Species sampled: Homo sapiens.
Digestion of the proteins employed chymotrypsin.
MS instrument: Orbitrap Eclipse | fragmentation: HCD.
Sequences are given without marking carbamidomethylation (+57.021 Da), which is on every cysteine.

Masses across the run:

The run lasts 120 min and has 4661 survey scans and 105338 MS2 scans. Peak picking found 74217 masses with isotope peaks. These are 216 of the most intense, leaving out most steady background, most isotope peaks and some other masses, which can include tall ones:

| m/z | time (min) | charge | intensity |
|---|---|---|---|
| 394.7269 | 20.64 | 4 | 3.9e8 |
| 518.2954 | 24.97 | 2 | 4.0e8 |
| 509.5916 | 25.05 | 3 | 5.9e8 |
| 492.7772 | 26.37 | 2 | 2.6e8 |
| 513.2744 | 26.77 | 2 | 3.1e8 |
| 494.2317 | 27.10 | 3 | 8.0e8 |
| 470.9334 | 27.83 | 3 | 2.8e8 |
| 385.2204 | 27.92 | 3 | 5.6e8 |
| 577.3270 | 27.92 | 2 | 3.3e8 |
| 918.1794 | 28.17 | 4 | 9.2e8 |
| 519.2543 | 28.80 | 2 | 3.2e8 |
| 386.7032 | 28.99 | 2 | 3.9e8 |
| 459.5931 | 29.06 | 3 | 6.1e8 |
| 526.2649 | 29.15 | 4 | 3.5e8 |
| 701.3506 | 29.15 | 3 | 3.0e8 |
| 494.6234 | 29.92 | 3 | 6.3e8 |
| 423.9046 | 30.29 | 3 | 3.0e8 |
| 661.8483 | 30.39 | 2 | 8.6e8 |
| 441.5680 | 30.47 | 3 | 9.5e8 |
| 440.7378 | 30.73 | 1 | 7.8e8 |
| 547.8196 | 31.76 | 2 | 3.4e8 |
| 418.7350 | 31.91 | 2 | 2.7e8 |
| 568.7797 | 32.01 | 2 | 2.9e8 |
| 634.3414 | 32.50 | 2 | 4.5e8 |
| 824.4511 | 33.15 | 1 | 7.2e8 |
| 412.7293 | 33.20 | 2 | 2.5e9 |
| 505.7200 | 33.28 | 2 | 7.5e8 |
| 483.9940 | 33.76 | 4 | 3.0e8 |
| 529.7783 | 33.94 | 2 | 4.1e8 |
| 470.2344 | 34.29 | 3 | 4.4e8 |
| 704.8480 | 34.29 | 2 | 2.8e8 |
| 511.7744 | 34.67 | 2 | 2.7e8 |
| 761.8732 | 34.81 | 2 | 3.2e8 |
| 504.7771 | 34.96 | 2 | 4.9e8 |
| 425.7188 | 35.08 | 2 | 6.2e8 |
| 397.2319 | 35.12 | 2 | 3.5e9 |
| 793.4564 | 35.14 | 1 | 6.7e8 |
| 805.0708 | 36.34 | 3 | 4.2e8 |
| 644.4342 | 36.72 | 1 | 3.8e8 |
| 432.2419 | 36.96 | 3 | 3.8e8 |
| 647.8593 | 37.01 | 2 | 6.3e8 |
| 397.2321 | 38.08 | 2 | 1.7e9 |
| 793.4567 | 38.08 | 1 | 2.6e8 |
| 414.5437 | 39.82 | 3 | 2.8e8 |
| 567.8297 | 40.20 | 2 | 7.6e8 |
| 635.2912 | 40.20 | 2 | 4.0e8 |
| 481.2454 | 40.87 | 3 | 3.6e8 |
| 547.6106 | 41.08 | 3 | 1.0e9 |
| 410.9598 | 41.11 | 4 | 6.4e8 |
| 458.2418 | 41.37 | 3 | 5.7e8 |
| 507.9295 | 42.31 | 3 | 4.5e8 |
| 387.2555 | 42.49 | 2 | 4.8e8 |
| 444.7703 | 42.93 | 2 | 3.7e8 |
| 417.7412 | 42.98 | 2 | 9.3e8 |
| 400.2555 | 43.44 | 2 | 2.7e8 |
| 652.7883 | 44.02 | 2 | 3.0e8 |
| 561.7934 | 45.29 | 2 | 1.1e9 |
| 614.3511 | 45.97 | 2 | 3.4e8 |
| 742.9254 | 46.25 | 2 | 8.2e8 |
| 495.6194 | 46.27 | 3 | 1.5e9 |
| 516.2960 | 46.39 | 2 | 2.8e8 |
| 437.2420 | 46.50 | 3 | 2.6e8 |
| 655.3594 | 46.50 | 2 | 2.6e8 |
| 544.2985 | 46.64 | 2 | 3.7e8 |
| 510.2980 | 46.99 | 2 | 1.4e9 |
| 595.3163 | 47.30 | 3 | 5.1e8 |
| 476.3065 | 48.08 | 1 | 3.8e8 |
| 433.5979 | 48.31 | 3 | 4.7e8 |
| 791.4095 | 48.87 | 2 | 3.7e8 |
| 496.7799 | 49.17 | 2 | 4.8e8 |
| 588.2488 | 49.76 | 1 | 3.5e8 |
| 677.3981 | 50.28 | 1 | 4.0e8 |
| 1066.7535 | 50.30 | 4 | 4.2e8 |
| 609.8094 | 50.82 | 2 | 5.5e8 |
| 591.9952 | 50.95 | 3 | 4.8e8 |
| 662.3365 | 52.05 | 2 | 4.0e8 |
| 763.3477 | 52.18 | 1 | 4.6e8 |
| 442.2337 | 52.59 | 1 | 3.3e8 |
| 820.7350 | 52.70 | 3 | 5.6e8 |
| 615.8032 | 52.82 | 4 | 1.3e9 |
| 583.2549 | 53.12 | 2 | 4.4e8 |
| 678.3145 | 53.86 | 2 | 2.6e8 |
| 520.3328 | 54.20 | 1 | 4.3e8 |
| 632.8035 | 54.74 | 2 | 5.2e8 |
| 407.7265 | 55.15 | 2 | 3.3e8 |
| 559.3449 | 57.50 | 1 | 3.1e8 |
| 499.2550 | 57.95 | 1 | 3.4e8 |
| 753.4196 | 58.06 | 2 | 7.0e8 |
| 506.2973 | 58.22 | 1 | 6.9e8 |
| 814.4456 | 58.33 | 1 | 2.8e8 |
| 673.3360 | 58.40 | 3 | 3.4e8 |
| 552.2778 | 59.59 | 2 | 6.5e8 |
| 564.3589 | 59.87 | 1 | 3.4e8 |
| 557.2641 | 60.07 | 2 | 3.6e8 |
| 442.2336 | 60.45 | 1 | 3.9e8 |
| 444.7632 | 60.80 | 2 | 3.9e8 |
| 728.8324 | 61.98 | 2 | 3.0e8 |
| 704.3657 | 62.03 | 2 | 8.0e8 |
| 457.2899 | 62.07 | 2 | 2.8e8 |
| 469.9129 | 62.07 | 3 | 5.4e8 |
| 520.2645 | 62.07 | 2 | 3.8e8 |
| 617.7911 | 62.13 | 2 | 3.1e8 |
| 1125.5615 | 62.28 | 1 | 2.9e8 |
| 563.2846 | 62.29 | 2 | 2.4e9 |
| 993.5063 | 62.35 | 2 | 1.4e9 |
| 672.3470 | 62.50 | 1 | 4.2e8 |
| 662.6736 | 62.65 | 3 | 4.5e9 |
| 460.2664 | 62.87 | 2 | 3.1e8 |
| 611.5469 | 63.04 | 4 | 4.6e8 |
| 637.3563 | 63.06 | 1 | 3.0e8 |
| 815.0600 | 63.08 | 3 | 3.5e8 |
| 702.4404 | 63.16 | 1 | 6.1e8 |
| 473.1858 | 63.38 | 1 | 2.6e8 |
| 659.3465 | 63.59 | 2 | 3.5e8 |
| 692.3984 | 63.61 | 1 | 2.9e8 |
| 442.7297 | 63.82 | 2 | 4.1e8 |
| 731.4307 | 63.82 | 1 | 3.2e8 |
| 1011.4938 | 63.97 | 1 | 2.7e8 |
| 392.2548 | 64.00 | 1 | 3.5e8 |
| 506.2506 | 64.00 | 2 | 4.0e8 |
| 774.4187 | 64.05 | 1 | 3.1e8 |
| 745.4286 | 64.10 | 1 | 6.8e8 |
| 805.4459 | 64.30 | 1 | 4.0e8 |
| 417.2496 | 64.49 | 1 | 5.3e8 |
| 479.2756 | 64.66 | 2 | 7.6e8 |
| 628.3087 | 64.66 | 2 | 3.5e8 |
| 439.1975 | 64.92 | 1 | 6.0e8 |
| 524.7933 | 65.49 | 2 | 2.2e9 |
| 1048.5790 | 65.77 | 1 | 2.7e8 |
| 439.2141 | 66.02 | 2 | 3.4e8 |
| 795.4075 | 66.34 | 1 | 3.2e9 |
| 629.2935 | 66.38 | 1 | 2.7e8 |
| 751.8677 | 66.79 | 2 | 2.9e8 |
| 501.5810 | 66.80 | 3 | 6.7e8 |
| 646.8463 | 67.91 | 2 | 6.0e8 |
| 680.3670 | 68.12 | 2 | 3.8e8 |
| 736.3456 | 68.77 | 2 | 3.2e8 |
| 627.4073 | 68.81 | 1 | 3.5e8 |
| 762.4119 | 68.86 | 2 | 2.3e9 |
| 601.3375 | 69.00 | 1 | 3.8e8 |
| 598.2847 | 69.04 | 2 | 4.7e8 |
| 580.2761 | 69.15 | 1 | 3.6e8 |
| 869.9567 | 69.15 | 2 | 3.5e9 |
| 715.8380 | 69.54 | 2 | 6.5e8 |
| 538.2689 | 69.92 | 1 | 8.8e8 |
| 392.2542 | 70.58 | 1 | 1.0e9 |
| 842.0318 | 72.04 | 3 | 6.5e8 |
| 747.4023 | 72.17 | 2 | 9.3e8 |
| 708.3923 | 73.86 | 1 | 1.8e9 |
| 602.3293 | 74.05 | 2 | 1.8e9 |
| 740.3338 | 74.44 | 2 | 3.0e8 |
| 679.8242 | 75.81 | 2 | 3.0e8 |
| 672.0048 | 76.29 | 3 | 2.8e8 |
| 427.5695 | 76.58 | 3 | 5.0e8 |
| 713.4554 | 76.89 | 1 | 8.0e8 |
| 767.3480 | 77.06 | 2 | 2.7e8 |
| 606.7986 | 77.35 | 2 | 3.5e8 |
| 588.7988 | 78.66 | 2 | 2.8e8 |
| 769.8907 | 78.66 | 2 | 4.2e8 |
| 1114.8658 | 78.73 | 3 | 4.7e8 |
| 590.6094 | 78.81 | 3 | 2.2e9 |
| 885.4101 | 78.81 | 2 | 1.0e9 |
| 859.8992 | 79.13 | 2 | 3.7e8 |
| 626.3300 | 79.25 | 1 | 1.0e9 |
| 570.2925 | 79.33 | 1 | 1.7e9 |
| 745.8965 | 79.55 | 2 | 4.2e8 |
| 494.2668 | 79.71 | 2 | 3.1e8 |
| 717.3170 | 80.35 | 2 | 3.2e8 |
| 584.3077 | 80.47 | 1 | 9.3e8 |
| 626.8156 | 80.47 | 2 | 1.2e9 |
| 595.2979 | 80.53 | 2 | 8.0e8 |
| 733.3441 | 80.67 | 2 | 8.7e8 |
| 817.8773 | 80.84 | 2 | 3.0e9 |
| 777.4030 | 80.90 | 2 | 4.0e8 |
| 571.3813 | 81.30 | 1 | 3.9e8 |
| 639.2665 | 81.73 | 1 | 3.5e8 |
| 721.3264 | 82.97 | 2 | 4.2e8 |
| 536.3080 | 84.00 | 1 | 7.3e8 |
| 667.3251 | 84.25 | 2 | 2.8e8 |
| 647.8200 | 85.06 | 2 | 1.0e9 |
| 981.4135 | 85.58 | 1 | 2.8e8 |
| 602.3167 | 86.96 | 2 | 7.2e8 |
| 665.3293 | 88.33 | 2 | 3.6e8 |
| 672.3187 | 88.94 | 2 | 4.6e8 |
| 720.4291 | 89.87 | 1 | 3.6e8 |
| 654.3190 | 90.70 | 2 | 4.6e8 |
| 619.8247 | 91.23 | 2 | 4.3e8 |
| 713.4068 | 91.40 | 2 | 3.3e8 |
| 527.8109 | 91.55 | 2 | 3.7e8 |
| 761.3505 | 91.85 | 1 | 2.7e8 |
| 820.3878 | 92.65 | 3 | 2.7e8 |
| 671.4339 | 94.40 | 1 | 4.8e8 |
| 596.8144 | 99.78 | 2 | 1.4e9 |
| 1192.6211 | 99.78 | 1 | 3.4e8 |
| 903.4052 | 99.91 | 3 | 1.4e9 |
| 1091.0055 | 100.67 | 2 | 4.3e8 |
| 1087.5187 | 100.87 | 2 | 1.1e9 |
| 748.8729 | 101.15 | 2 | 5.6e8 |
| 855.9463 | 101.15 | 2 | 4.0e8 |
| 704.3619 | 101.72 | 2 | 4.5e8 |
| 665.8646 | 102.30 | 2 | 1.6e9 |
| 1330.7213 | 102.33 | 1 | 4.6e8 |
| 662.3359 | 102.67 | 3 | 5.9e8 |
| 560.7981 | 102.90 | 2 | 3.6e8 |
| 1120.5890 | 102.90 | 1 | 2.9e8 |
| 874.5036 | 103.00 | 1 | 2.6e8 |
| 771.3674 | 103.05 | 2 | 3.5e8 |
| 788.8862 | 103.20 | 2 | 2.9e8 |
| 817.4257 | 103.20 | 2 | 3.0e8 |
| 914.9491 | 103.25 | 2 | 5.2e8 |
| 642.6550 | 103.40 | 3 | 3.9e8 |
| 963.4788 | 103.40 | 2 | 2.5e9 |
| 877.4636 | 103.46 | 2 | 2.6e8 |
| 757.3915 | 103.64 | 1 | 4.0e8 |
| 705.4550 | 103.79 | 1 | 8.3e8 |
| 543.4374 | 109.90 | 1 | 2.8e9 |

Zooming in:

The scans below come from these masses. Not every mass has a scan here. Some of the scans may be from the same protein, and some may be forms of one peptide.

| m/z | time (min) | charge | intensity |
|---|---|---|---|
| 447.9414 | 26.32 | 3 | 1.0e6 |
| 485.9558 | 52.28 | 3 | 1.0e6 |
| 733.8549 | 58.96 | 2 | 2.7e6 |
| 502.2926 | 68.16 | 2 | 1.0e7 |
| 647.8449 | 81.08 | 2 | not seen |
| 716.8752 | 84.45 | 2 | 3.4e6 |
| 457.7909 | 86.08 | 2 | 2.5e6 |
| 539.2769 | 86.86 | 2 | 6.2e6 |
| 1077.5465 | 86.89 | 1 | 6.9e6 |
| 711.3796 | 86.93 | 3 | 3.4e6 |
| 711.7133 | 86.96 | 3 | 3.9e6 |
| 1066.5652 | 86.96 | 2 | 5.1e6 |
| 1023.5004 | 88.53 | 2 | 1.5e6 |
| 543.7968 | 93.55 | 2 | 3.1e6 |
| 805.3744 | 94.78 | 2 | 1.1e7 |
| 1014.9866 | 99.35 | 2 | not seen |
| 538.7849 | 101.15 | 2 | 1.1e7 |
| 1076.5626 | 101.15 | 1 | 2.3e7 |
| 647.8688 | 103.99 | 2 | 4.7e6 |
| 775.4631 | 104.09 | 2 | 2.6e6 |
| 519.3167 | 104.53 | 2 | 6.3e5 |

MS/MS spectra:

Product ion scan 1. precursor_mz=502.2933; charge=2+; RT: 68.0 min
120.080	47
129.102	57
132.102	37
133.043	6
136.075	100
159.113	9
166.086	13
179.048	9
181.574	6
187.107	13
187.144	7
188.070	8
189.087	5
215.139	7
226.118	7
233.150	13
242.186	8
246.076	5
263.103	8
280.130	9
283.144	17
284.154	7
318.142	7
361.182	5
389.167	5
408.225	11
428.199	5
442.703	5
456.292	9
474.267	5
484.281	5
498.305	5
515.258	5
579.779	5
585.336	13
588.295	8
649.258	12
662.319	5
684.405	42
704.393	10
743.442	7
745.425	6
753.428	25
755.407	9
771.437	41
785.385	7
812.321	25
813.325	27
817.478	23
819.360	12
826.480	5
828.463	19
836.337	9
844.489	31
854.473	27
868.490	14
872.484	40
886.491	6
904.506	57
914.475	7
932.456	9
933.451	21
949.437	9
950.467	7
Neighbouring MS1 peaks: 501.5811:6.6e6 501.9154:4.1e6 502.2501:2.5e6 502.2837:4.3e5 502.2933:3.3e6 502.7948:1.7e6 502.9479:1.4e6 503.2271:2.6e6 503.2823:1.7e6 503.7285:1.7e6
Peak labels: y1 +L at 132.102, y2 +T at 233.150, y6 at 704.393, y7 +I at 817.478, y8 +S at 904.506, b2 +VS at 187.107, b4 +IR at 456.292, b6 +LD at 684.405, b7 +S at 771.437, b8 +T at 872.484, y2-H2O at 215.139, y8-H2O at 886.491, b7-H2O at 753.428, b8-H2O at 854.473, a2 at 159.113, a7 at 743.442, a8 at 844.489, internal IRLD at 498.305
Best hit: VSIRLDSTL 99%
Source protein: C-Jun-amino-terminal kinase-interacting protein 3 (MAPK8IP3, Q9UPT6) (or a close relative)

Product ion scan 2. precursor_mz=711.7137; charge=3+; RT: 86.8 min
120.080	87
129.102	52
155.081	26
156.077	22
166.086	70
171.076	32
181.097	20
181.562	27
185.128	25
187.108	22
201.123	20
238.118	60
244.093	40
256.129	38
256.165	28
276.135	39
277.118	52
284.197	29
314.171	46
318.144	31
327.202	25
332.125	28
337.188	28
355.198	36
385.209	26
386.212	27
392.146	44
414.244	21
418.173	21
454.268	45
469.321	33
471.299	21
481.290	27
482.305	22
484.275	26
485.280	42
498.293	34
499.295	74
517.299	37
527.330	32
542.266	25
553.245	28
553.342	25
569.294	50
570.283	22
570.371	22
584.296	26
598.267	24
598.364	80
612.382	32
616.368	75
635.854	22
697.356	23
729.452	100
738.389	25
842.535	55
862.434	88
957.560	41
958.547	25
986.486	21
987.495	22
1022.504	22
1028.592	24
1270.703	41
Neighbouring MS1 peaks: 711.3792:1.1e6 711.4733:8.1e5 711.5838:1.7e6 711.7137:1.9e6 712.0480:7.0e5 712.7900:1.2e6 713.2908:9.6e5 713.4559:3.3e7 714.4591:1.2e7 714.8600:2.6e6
Peak labels: y1 +F at 166.086, y8 at 862.434, b5 at 517.299, b6 +V at 616.368, b7 +I at 729.452, b8 +I at 842.535, b9 +D at 957.560, b10 +A at 1028.592, b12 +NQ at 1270.703, b12^2 at 635.854, y2-H2O at 276.135, y2-NH3 at 277.118, y3-NH3 at 392.146, internal PGT-H2O at 238.118, internal PGT at 256.129, internal VVD at 314.171, internal PGTV at 355.198, internal PGTVV at 454.268, internal PGTVVD at 569.294, immonium F at 120.080
Best hit: TTSKVVIIDANQPGTVVDQF as its M+1 isotope 90%
Source protein: C-Jun-amino-terminal kinase-interacting protein 3 (MAPK8IP3, Q9UPT6)

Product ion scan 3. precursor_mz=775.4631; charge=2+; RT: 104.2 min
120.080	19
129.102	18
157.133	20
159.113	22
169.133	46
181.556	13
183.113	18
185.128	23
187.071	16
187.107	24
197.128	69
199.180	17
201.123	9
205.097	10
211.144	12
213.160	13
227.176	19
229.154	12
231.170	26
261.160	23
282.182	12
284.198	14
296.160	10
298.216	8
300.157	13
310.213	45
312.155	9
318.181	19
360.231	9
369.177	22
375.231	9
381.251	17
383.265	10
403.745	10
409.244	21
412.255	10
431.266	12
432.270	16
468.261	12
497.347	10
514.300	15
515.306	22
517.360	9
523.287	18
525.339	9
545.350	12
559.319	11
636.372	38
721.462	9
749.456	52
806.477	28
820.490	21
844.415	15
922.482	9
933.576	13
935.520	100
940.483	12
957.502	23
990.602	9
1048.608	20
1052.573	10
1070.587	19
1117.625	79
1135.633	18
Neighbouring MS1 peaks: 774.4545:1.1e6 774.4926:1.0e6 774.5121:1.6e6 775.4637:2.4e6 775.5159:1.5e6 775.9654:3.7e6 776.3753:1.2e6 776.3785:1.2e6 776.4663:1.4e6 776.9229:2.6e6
Peak labels: y2 +VL at 231.170, b2 +AL at 185.128, b3 +P at 282.182, b8 at 820.490, b9 +L at 933.576, b10 +G at 990.602, y2-H2O at 213.160, a2 at 157.133
Best hit: ALPPTINLLGELSVL 90%
Source protein: NADH-ubiquinone oxidoreductase chain 4 (MT-ND4, P03905)

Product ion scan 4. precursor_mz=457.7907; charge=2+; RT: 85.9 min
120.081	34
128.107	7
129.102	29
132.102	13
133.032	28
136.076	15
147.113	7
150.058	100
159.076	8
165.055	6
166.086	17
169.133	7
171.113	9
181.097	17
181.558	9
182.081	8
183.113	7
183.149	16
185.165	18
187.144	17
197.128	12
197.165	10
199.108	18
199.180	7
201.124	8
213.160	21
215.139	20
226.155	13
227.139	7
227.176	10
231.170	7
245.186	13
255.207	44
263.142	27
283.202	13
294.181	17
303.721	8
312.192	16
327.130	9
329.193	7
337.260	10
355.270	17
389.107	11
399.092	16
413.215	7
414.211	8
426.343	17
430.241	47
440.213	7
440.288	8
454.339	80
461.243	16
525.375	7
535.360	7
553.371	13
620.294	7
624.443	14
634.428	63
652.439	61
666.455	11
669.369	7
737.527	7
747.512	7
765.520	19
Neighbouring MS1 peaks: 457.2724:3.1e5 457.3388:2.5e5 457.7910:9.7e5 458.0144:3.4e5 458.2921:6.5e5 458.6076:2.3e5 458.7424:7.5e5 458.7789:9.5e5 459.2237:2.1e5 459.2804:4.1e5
Peak labels: y1 +M at 150.058, y2 +I at 263.142, y4 +PT at 461.243, b3 +KLI at 355.270, b4 +V at 454.339, b6 +PT at 652.439, b7 +I at 765.520, b3-H2O at 337.260, b6-H2O at 634.428, b7-H2O at 747.512, a4 at 426.343, a6 at 624.443, a7 at 737.527, internal PTI-H2O at 294.181, internal PTI at 312.192
Best hit: KLIVPTIM 98%
Source protein: NADH-ubiquinone oxidoreductase chain 4 (MT-ND4, P03905)

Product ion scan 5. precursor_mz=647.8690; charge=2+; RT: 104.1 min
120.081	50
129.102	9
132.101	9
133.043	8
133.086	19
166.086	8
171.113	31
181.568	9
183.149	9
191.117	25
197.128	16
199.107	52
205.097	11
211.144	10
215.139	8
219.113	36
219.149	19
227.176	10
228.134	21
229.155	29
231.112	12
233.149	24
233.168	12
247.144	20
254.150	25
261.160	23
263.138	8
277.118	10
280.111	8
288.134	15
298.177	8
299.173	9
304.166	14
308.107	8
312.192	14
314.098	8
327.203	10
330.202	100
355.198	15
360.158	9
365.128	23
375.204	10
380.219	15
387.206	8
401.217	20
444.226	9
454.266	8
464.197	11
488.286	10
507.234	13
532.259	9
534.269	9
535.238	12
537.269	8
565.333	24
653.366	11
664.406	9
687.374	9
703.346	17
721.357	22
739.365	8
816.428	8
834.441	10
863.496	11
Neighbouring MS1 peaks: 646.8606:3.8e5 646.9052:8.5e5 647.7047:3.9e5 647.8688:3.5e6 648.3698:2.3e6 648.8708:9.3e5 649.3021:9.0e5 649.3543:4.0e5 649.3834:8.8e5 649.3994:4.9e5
Peak labels: y1 +L at 132.101, y2 +T at 233.149, y3 +P at 330.202, b2 +IF at 261.160, b4 +FE at 537.269, b6 +TT at 739.365, y2-H2O at 215.139, y3-H2O at 312.192, b6-H2O at 721.357, b7-H2O at 834.441, a2 at 233.168, immonium F at 120.081
Best hit: IFFETTLIPTL 99%
Source protein: NADH-ubiquinone oxidoreductase chain 4 (MT-ND4, P03905)

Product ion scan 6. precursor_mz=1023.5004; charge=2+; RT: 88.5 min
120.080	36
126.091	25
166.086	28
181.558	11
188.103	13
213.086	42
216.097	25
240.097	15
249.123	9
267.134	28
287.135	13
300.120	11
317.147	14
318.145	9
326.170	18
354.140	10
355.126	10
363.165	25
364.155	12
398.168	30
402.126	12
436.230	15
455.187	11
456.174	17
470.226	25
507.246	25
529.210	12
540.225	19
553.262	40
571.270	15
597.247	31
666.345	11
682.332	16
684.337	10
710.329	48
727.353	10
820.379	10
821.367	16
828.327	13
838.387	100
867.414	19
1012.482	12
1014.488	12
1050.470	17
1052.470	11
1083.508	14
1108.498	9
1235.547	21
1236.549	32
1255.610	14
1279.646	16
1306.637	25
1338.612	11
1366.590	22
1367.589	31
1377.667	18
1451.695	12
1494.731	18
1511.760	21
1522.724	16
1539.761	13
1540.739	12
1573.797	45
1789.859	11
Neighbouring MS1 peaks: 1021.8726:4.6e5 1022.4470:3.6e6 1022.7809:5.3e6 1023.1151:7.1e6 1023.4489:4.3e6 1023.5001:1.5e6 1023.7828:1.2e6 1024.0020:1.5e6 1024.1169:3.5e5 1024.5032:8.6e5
Peak labels: y4 at 507.246, y11 at 1306.637, y12 +A at 1377.667, y14 +PV at 1573.797, y16 +DT at 1789.859, b11 at 1255.610, b14 +VNA at 1539.761, b2-NH3 at 240.097, b3-H2O at 354.140, b3-NH3 at 355.126, b4-H2O at 455.187, b4-NH3 at 456.174, b8-NH3 at 820.379, b13-NH3 at 1451.695, b14-NH3 at 1522.724, b16-H2O^2 at 867.414, a14 at 1511.760, prec-H2O^2 at 1014.488, internal PDL at 326.170, internal NAPD at 398.168, immonium F at 120.080
Best hit: QQDTPVAPRFDVNAPDLY 90%
Source protein: Protein YIF1B (YIF1B, Q5BJH7)

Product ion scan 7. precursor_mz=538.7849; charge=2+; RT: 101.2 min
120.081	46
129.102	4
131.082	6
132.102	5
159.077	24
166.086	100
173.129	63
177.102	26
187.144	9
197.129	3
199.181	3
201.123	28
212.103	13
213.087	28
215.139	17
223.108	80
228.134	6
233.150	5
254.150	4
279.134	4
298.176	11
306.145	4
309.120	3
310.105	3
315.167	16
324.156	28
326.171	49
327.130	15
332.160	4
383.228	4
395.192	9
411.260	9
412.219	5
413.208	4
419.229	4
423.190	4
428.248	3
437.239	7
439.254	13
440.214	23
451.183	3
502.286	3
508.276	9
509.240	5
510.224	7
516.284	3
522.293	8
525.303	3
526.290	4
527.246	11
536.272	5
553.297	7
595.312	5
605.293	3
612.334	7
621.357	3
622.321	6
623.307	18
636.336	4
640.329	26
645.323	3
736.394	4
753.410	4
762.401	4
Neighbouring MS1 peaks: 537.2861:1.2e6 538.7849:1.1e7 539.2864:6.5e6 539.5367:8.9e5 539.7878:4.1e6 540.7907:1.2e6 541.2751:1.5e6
Peak labels: y1 +F at 166.086, y2 +G at 223.108, y3 +T at 324.156, y4 +I at 437.239, y7 +PDI at 762.401, b2 +SL at 201.123, b3 +N at 315.167, b4 +P at 412.219, b5 +D at 527.246, b6 +I at 640.329, b7 +I at 753.410, y3-H2O at 306.145, y4-H2O at 419.229, b4-NH3 at 395.192, b5-H2O at 509.240, b5-NH3 at 510.224, b6-H2O at 622.321, b6-NH3 at 623.307, b7-NH3 at 736.394, a2 at 173.129, a6 at 612.334, internal TG-CO at 131.082, internal TG at 159.077, internal IT-CO at 187.144, internal IT-H2O at 197.129, internal NP at 212.103, internal PD at 213.087, internal IT at 215.139, internal LN at 228.134, internal PDI at 326.171, internal NPD at 327.130, internal PDII at 439.254, internal LNPD at 440.214, immonium F at 120.081
Best hit: SLNPDIITGF 99%
Source protein: NADH-ubiquinone oxidoreductase chain 4 (MT-ND4, P03905)

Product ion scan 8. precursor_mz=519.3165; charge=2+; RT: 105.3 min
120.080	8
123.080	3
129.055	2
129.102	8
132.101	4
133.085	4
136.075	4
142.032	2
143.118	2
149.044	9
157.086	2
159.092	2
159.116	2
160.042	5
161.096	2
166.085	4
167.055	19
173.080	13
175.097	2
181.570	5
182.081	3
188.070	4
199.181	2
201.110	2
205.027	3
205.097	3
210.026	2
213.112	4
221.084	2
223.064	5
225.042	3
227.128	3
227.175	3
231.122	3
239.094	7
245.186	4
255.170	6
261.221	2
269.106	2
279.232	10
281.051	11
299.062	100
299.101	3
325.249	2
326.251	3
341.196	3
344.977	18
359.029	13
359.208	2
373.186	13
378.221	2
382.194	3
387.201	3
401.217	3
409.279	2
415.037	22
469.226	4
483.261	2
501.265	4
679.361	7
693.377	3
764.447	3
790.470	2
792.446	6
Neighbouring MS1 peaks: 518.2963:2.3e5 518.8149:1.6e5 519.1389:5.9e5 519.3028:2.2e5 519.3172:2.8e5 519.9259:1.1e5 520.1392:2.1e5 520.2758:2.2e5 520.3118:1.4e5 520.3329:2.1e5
Peak labels: y1 +L at 132.101, y2 +L at 245.186, b2 +MH at 269.106, b3 +L at 382.194, b4 +S at 469.226, b6 +PI at 679.361, b7 +L at 792.446, y2-H2O at 227.175, a7 at 764.447
Best hit: MHLSPILLL as its M+1 isotope 90%
Source protein: NADH-ubiquinone oxidoreductase chain 4 (MT-ND4, P03905)

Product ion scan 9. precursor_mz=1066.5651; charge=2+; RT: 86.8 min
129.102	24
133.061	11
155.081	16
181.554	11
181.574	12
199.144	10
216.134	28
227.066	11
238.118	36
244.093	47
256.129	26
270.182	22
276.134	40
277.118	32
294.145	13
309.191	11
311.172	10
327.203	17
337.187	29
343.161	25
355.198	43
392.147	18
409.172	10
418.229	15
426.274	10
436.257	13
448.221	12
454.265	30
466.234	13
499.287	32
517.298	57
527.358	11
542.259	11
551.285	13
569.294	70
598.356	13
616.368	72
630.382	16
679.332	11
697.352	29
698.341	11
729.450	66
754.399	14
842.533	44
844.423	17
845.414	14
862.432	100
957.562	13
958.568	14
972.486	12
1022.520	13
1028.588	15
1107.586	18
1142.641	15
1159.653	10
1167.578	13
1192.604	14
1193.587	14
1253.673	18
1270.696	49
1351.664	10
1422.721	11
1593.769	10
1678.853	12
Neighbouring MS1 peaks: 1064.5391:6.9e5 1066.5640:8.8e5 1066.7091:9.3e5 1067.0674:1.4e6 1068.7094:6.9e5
Peak labels: y2 +QF at 294.145, y3 +D at 409.172, y8 at 862.432, b4 at 418.229, b5 +V at 517.298, b6 +V at 616.368, b7 +I at 729.450, b8 +I at 842.533, b9 +D at 957.562, b11 +AN at 1142.641, b12 +Q at 1270.696, y2-H2O at 276.134, y2-NH3 at 277.118, y3-NH3 at 392.147, y8-H2O at 844.423, y9-H2O at 972.486, b5-H2O at 499.287, b6-H2O at 598.356, b12-NH3 at 1253.673, internal PG at 155.081, internal VV at 199.144, internal SK at 216.134, internal PGT-H2O at 238.118, internal DQ at 244.093, internal PGT at 256.129, internal VDQ at 343.161, internal PGTV at 355.198, internal PGTVV at 454.265, internal PGTVVD at 569.294, b9 13C at 958.568
Best hit: TTSKVVIIDANQPGTVVDQF 99%
Source protein: C-Jun-amino-terminal kinase-interacting protein 3 (MAPK8IP3, Q9UPT6)

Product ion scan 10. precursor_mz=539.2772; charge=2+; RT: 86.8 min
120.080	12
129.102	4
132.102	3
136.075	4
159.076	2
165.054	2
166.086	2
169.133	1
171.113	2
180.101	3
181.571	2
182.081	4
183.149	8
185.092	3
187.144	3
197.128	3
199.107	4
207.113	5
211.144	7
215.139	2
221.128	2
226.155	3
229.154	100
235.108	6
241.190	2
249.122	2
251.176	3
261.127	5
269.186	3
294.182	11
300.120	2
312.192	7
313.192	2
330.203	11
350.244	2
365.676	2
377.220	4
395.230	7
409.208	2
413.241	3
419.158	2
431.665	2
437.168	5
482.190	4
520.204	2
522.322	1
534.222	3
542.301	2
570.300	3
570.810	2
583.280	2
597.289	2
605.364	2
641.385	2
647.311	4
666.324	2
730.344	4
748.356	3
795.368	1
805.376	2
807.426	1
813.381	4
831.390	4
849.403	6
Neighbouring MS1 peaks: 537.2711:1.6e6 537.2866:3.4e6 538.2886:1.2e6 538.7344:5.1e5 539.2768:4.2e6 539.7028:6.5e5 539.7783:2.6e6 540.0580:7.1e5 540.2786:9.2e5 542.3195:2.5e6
Peak labels: y1 +L at 132.102, y2 +P at 229.154, y3 +T at 330.203, y6 +PLT at 641.385, b2 +FS at 235.108, b4 +SD at 437.168, b5 +P at 534.222, b6 +L at 647.311, b7 +T at 748.356, b8 +T at 849.403, y2-H2O at 211.144, y3-H2O at 312.192, y4-H2O at 413.241, b4-H2O at 419.158, b7-H2O at 730.344, b8-H2O at 831.390, a2 at 207.113, internal TP-CO at 171.113, internal LT-CO at 187.144, internal LT-H2O at 197.128, internal TP at 199.107, internal LT at 215.139, internal SDP at 300.120, immonium F at 120.080
Best hit: FSSDPLTTPL 99%
Source protein: NADH-ubiquinone oxidoreductase chain 4 (MT-ND4, P03905)

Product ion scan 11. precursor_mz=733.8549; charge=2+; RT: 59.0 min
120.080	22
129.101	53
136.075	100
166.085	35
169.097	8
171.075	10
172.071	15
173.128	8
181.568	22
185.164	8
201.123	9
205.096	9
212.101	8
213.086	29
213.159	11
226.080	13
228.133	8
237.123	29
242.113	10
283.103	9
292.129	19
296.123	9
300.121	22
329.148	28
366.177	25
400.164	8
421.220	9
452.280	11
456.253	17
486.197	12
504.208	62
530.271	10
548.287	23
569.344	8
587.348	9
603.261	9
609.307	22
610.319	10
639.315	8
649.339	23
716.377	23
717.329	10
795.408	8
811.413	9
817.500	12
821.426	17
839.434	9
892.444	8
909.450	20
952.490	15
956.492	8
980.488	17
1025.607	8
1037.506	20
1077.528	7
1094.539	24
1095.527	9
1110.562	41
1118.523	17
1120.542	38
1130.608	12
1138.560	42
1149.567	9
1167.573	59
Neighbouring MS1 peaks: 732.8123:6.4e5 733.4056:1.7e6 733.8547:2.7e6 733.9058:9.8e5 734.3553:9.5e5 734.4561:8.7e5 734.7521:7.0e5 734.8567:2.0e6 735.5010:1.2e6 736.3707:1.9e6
Peak labels: y1 +F at 166.085, y2 +Y at 329.148, y10 at 1167.573, b2 +GN at 172.071, b7 at 795.408, b8 +N at 909.450, b9 +A at 980.488, b10 +G at 1037.506, b11 +T at 1138.560, y10-H2O at 1149.567, y11-H2O^2 at 639.315, b3-NH3 at 283.103, b11-H2O at 1120.542, a9 at 952.490, a11 at 1110.562, immonium F at 120.080, immonium Y at 136.075
Best hit: GNQPERLNAGTYF 99%
Source protein: NADH-ubiquinone oxidoreductase chain 4 (MT-ND4, P03905)

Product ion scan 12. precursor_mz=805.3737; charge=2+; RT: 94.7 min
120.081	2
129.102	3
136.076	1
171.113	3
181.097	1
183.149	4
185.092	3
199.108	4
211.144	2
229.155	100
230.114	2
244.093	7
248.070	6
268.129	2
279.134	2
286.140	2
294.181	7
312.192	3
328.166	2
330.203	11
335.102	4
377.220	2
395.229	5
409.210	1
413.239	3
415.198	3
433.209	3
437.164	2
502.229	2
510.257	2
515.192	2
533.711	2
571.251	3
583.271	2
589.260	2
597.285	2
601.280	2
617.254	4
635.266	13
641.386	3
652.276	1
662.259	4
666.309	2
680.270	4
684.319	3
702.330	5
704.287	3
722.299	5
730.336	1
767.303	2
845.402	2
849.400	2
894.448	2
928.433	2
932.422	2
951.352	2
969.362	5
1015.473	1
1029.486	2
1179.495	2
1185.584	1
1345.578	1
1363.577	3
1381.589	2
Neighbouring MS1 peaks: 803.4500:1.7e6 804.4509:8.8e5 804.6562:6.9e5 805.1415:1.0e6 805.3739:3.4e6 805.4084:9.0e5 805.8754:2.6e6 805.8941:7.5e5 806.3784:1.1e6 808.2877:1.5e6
Compared with scan 10, this peptide measures about 532.19 Da heavier. Recurring here: scan 10's y2, y3 and y6. Shifted by that mass: that scan's b2 to 767.303 (b7 here), b4 to 969.362 (b9 here), b6 to 1179.495 (b11 here), b8 to 1381.589 (b13 here).
Peak labels: y2 +PL at 229.155, y3 +T at 330.203, y6 +PLT at 641.386, b2 +SC at 248.070, b3 +S at 335.102, b6 +PTF at 680.270, b7 +S at 767.303, b9 +SD at 969.362, b11 +PL at 1179.495, b13 +TT at 1381.589, y2-H2O at 211.144, y3-H2O at 312.192, y4-H2O at 413.239, b5-H2O at 515.192, b6-H2O at 662.259, b9-H2O at 951.352, b13-H2O at 1363.577, a6 at 652.276, internal PT-CO at 171.113, internal PT-H2O at 181.097, internal SP at 185.092, internal PT at 199.108, internal SPT-H2O at 268.129, internal SPT at 286.140, internal SPTF at 433.209, internal FSSD at 437.164, internal PTFSSD at 635.266, immonium F at 120.081
Best hit: SCSPTFSSDPLTTPL 99%
Source protein: NADH-ubiquinone oxidoreductase chain 4 (MT-ND4, P03905)

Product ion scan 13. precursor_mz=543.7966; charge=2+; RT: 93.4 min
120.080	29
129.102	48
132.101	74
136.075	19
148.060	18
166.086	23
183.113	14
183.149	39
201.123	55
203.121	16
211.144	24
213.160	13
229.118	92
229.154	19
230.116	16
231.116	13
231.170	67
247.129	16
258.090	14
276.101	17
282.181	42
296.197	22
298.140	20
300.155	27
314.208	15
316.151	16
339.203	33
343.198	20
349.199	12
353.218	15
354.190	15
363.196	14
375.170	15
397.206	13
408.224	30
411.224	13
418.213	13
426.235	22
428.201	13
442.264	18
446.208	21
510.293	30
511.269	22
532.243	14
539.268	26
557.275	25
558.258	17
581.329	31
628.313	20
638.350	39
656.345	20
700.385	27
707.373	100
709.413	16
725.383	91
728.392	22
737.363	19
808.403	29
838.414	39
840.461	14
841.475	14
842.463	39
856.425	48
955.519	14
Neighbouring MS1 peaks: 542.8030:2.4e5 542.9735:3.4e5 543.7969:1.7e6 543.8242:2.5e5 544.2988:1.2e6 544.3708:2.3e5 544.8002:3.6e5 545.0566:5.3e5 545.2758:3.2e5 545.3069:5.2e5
Peak labels: y1 +L at 132.101, y2 +V at 231.170, b2 +VE at 229.118, b3 +A at 300.155, b4 +P at 397.206, b5 +I at 510.293, b6 +A at 581.329, b7 +G at 638.350, b8 +S at 725.383, b9 +M at 856.425, y2-H2O at 213.160, y9-H2O at 840.461, b8-H2O at 707.373, b9-H2O at 838.414, a2 at 201.123, internal PI-CO at 183.149, internal MV-CO at 203.121, internal PI at 211.144, internal MV at 231.116, internal GSM-H2O at 258.090, internal GSM at 276.101, internal API at 282.181, internal EAP at 298.140, internal PIAG at 339.203, internal APIA at 353.218, internal GSMV at 375.170, internal EAPI at 411.224, internal PIAGS at 426.235, internal PIAGSM at 557.275
Best hit: VEAPIAGSMVL 99%
Source protein: NADH-ubiquinone oxidoreductase chain 4 (MT-ND4, P03905)

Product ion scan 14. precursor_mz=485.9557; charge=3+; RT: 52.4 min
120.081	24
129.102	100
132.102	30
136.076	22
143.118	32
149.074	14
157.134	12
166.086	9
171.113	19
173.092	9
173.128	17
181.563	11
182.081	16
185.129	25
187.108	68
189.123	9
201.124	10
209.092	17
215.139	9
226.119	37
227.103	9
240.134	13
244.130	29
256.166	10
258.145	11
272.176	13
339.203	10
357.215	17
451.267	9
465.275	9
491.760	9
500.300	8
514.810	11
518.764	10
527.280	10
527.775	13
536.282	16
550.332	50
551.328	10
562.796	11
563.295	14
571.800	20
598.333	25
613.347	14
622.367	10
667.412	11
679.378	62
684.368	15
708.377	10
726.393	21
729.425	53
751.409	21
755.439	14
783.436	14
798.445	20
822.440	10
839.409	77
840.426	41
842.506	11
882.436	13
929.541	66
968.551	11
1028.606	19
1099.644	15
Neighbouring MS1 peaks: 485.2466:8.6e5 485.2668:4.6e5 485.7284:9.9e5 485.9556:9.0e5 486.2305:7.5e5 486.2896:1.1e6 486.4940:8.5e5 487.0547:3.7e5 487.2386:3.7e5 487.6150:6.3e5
Peak labels: y1 +L at 132.102, y6 at 729.425, y7 +L at 842.506, y8 +S at 929.541, y8^2 at 465.275, y9 +V at 1028.606, y9^2 at 514.810, y10 +A at 1099.644, y10^2 at 550.332, b2 +DK at 244.130, b3 +I at 357.215, b2-H2O at 226.119, b2-NH3 at 227.103, b3-H2O at 339.203, internal AVS-H2O at 240.134, internal AVS at 258.145, internal PRSEK at 598.333
Best hit: DKIAVSLPRSEKL 99%
Source protein: Small G protein signaling modulator 3 (SGSM3, Q96HU1)

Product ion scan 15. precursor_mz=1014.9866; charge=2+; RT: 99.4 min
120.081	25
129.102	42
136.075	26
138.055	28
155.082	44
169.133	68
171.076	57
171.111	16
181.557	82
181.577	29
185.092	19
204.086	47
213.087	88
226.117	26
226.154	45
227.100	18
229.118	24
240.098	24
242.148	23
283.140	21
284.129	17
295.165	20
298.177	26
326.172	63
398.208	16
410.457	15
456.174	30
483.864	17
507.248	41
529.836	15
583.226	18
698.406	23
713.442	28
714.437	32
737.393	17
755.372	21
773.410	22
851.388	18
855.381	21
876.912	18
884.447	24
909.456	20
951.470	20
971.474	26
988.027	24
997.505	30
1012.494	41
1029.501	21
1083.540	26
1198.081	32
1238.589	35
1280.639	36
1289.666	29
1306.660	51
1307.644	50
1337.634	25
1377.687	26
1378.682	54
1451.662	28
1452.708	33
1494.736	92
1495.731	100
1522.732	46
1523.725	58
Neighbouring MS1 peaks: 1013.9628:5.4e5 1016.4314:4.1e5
Compared with scan 6, the neutral mass is about 17.03 Da lighter. Recurring here: that scan's y4, y11 and y12. Moved by the same mass: that scan's b11 to 1238.589, b14 to 1522.732.
Peak labels: y2 +LY at 295.165, y4 +PD at 507.248, y11 at 1306.660, y12 +A at 1377.687, b2 +(-17.03)-QQ at 240.098, b4 +DT at 456.174, b11 at 1238.589, b12 +V at 1337.634, b14 +NA at 1522.732, a14 at 1494.736, immonium F at 120.081, immonium Y at 136.075, a14 13C at 1495.731, b14 13C at 1523.725
Best hit: (-17.03)-QQDTPVAPRFDVNAPDLY 90%
Source protein: Protein YIF1B (YIF1B, Q5BJH7)

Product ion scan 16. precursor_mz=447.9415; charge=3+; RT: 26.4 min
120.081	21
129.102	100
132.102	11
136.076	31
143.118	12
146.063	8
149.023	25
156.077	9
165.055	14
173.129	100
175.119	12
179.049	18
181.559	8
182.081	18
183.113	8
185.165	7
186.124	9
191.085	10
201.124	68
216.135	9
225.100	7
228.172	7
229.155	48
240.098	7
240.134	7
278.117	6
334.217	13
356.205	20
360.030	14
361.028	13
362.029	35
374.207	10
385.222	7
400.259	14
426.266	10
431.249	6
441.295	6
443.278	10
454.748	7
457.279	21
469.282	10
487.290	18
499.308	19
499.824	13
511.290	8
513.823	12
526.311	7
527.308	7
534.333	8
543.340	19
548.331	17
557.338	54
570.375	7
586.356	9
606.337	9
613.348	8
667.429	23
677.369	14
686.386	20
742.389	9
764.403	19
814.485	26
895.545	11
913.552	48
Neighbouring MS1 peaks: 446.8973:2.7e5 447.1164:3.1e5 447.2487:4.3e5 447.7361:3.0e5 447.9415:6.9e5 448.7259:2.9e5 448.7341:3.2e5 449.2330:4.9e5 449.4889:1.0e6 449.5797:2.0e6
Peak labels: y1 +L at 132.102, y2 +P at 229.155, b2 +TV at 201.124, b9 at 913.552, b9^2 at 457.279, b10^2 +I at 513.823, b11^2 +S at 557.338, b2-H2O at 183.113, b9-H2O at 895.545, b11-H2O^2 at 548.331, a2 at 173.129
Best hit: TVVKKKGDGISPL 90%
Source protein: Calmodulin-regulated spectrin-associated protein 2 (CAMSAP2, Q08AD1)

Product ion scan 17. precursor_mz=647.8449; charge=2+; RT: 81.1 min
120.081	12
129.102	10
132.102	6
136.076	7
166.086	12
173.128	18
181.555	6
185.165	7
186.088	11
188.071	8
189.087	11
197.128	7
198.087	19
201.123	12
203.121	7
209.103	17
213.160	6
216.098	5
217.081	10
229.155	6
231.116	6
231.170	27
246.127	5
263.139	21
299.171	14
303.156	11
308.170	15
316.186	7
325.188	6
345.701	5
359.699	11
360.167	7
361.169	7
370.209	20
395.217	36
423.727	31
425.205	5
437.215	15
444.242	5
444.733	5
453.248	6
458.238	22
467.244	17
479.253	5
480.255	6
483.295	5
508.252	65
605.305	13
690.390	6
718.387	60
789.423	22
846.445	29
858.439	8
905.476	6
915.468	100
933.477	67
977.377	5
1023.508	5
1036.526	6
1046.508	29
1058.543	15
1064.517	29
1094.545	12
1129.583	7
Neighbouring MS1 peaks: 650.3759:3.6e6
Against scan 13, this peptide measures about 208.10 Da heavier. Shared peaks include that scan's y1 and y2. Moved by the same mass: that scan's b2 to 437.215 (b4 here), b3 to 508.252 (b5 here), b4 to 605.305 (b6 here), b5 to 718.387 (b7 here), b6 to 789.423 (b8 here).
Peak labels: y1 +L at 132.102, y2 +V at 231.170, y7 at 690.390, b2 +AH at 209.103, b3 +V at 308.170, b4 +E at 437.215, b5 +A at 508.252, b6 +P at 605.305, b6^2 at 303.156, b7 +I at 718.387, b7^2 at 359.699, b8 +A at 789.423, b8^2 at 395.217, b9 +G at 846.445, b9^2 at 423.727, b10 +S at 933.477, b10^2 at 467.244, b11 +M at 1064.517, y2-H2O at 213.160, b10-H2O at 915.468, b10-H2O^2 at 458.238, b11-H2O at 1046.508, a5 at 480.255, a11 at 1036.526, internal AGS-H2O at 198.087, internal MV-CO at 203.121, internal AGS at 216.098, internal MV at 231.116
Best hit: AHVEAPIAGSMVL 99%
Source protein: NADH-ubiquinone oxidoreductase chain 4 (MT-ND4, P03905)

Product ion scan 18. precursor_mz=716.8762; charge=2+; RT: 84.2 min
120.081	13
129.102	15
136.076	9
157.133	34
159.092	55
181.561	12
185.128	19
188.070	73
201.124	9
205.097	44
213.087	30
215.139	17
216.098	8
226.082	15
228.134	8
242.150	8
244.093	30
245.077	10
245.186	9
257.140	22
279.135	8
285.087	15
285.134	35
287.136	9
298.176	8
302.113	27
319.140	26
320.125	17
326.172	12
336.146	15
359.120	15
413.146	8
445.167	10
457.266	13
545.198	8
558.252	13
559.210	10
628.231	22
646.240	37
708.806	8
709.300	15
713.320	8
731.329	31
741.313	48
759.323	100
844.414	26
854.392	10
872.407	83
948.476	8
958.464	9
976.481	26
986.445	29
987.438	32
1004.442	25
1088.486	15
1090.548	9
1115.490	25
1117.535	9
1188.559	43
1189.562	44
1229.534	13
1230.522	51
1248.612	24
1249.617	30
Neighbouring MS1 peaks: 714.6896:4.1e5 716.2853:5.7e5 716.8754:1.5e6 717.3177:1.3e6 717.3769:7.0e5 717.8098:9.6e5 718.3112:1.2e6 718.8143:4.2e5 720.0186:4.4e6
Peak labels: y2 +LL at 245.186, y4 +PD at 457.266, y9 at 1090.548, y11 +GT at 1248.612, b2 +AL at 185.128, b3 +G at 242.150, b9 at 976.481, b11 +PD at 1188.559, b9-H2O at 958.464, a2 at 157.133, immonium F at 120.081, b11 13C at 1189.562, y11 13C at 1249.617
Best hit: ALGTQDRFSPDLL 90%
Source protein: Protein YIF1B (YIF1B, Q5BJH7)

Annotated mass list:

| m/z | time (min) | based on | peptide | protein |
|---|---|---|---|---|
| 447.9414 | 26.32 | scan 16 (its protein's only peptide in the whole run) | TVVKKKGDGISPL | CAMSAP2 (rests on one peptide) |
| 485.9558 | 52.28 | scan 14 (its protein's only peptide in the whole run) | DKIAVSLPRSEKL | SGSM3 (rests on one peptide) |
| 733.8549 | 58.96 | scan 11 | GNQPERLNAGTYF | MT-ND4 |
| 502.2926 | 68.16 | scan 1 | VSIRLDSTL | MAPK8IP3 (or a close relative) |
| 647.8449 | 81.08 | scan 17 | AHVEAPIAGSMVL | MT-ND4 |
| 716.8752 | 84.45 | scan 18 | ALGTQDRFSPDLL | YIF1B |
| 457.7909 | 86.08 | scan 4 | KLIVPTIM | MT-ND4 |
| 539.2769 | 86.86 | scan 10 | FSSDPLTTPL | MT-ND4 |
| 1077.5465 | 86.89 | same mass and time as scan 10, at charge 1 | FSSDPLTTPL | MT-ND4 |
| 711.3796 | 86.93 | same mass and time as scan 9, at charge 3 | TTSKVVIIDANQPGTVVDQF | MAPK8IP3 |
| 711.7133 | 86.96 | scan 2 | TTSKVVIIDANQPGTVVDQF as its M+1 isotope | MAPK8IP3 |
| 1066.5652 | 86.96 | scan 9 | TTSKVVIIDANQPGTVVDQF | MAPK8IP3 |
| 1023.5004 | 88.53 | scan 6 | QQDTPVAPRFDVNAPDLY | YIF1B |
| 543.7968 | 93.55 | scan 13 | VEAPIAGSMVL | MT-ND4 |
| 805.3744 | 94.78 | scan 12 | SCSPTFSSDPLTTPL | MT-ND4 |
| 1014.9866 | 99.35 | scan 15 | (-17.03)-QQDTPVAPRFDVNAPDLY | YIF1B |
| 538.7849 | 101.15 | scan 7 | SLNPDIITGF | MT-ND4 |
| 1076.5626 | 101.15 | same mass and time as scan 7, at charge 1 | SLNPDIITGF | MT-ND4 |
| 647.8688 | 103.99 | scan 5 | IFFETTLIPTL | MT-ND4 |
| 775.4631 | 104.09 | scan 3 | ALPPTINLLGELSVL | MT-ND4 |
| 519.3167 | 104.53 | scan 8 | MHLSPILLL as its M+1 isotope | MT-ND4 |

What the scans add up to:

- Scans 1, 2 and 9: 2 peptides of C-Jun-amino-terminal kinase-interacting protein 3 (MAPK8IP3, Q9UPT6). These scans cover residues 781-800 and 1103-1111 of its 1336 residues. 1 of the peptides could also come from a close relative.
- Scans 3, 4, 5, 7, 8, 10, 11, 12, 13 and 17: 10 peptides of NADH-ubiquinone oxidoreductase chain 4 (MT-ND4, P03905). These scans cover residues 3-10, 51-65, 120-130, 137-149, 219-231, 368-382 and 439-457 of its 459 residues.
- Scans 6, 15 and 18: 2 peptides of Protein YIF1B (YIF1B, Q5BJH7). These scans cover residues 141-158 and 174-186 of its 314 residues.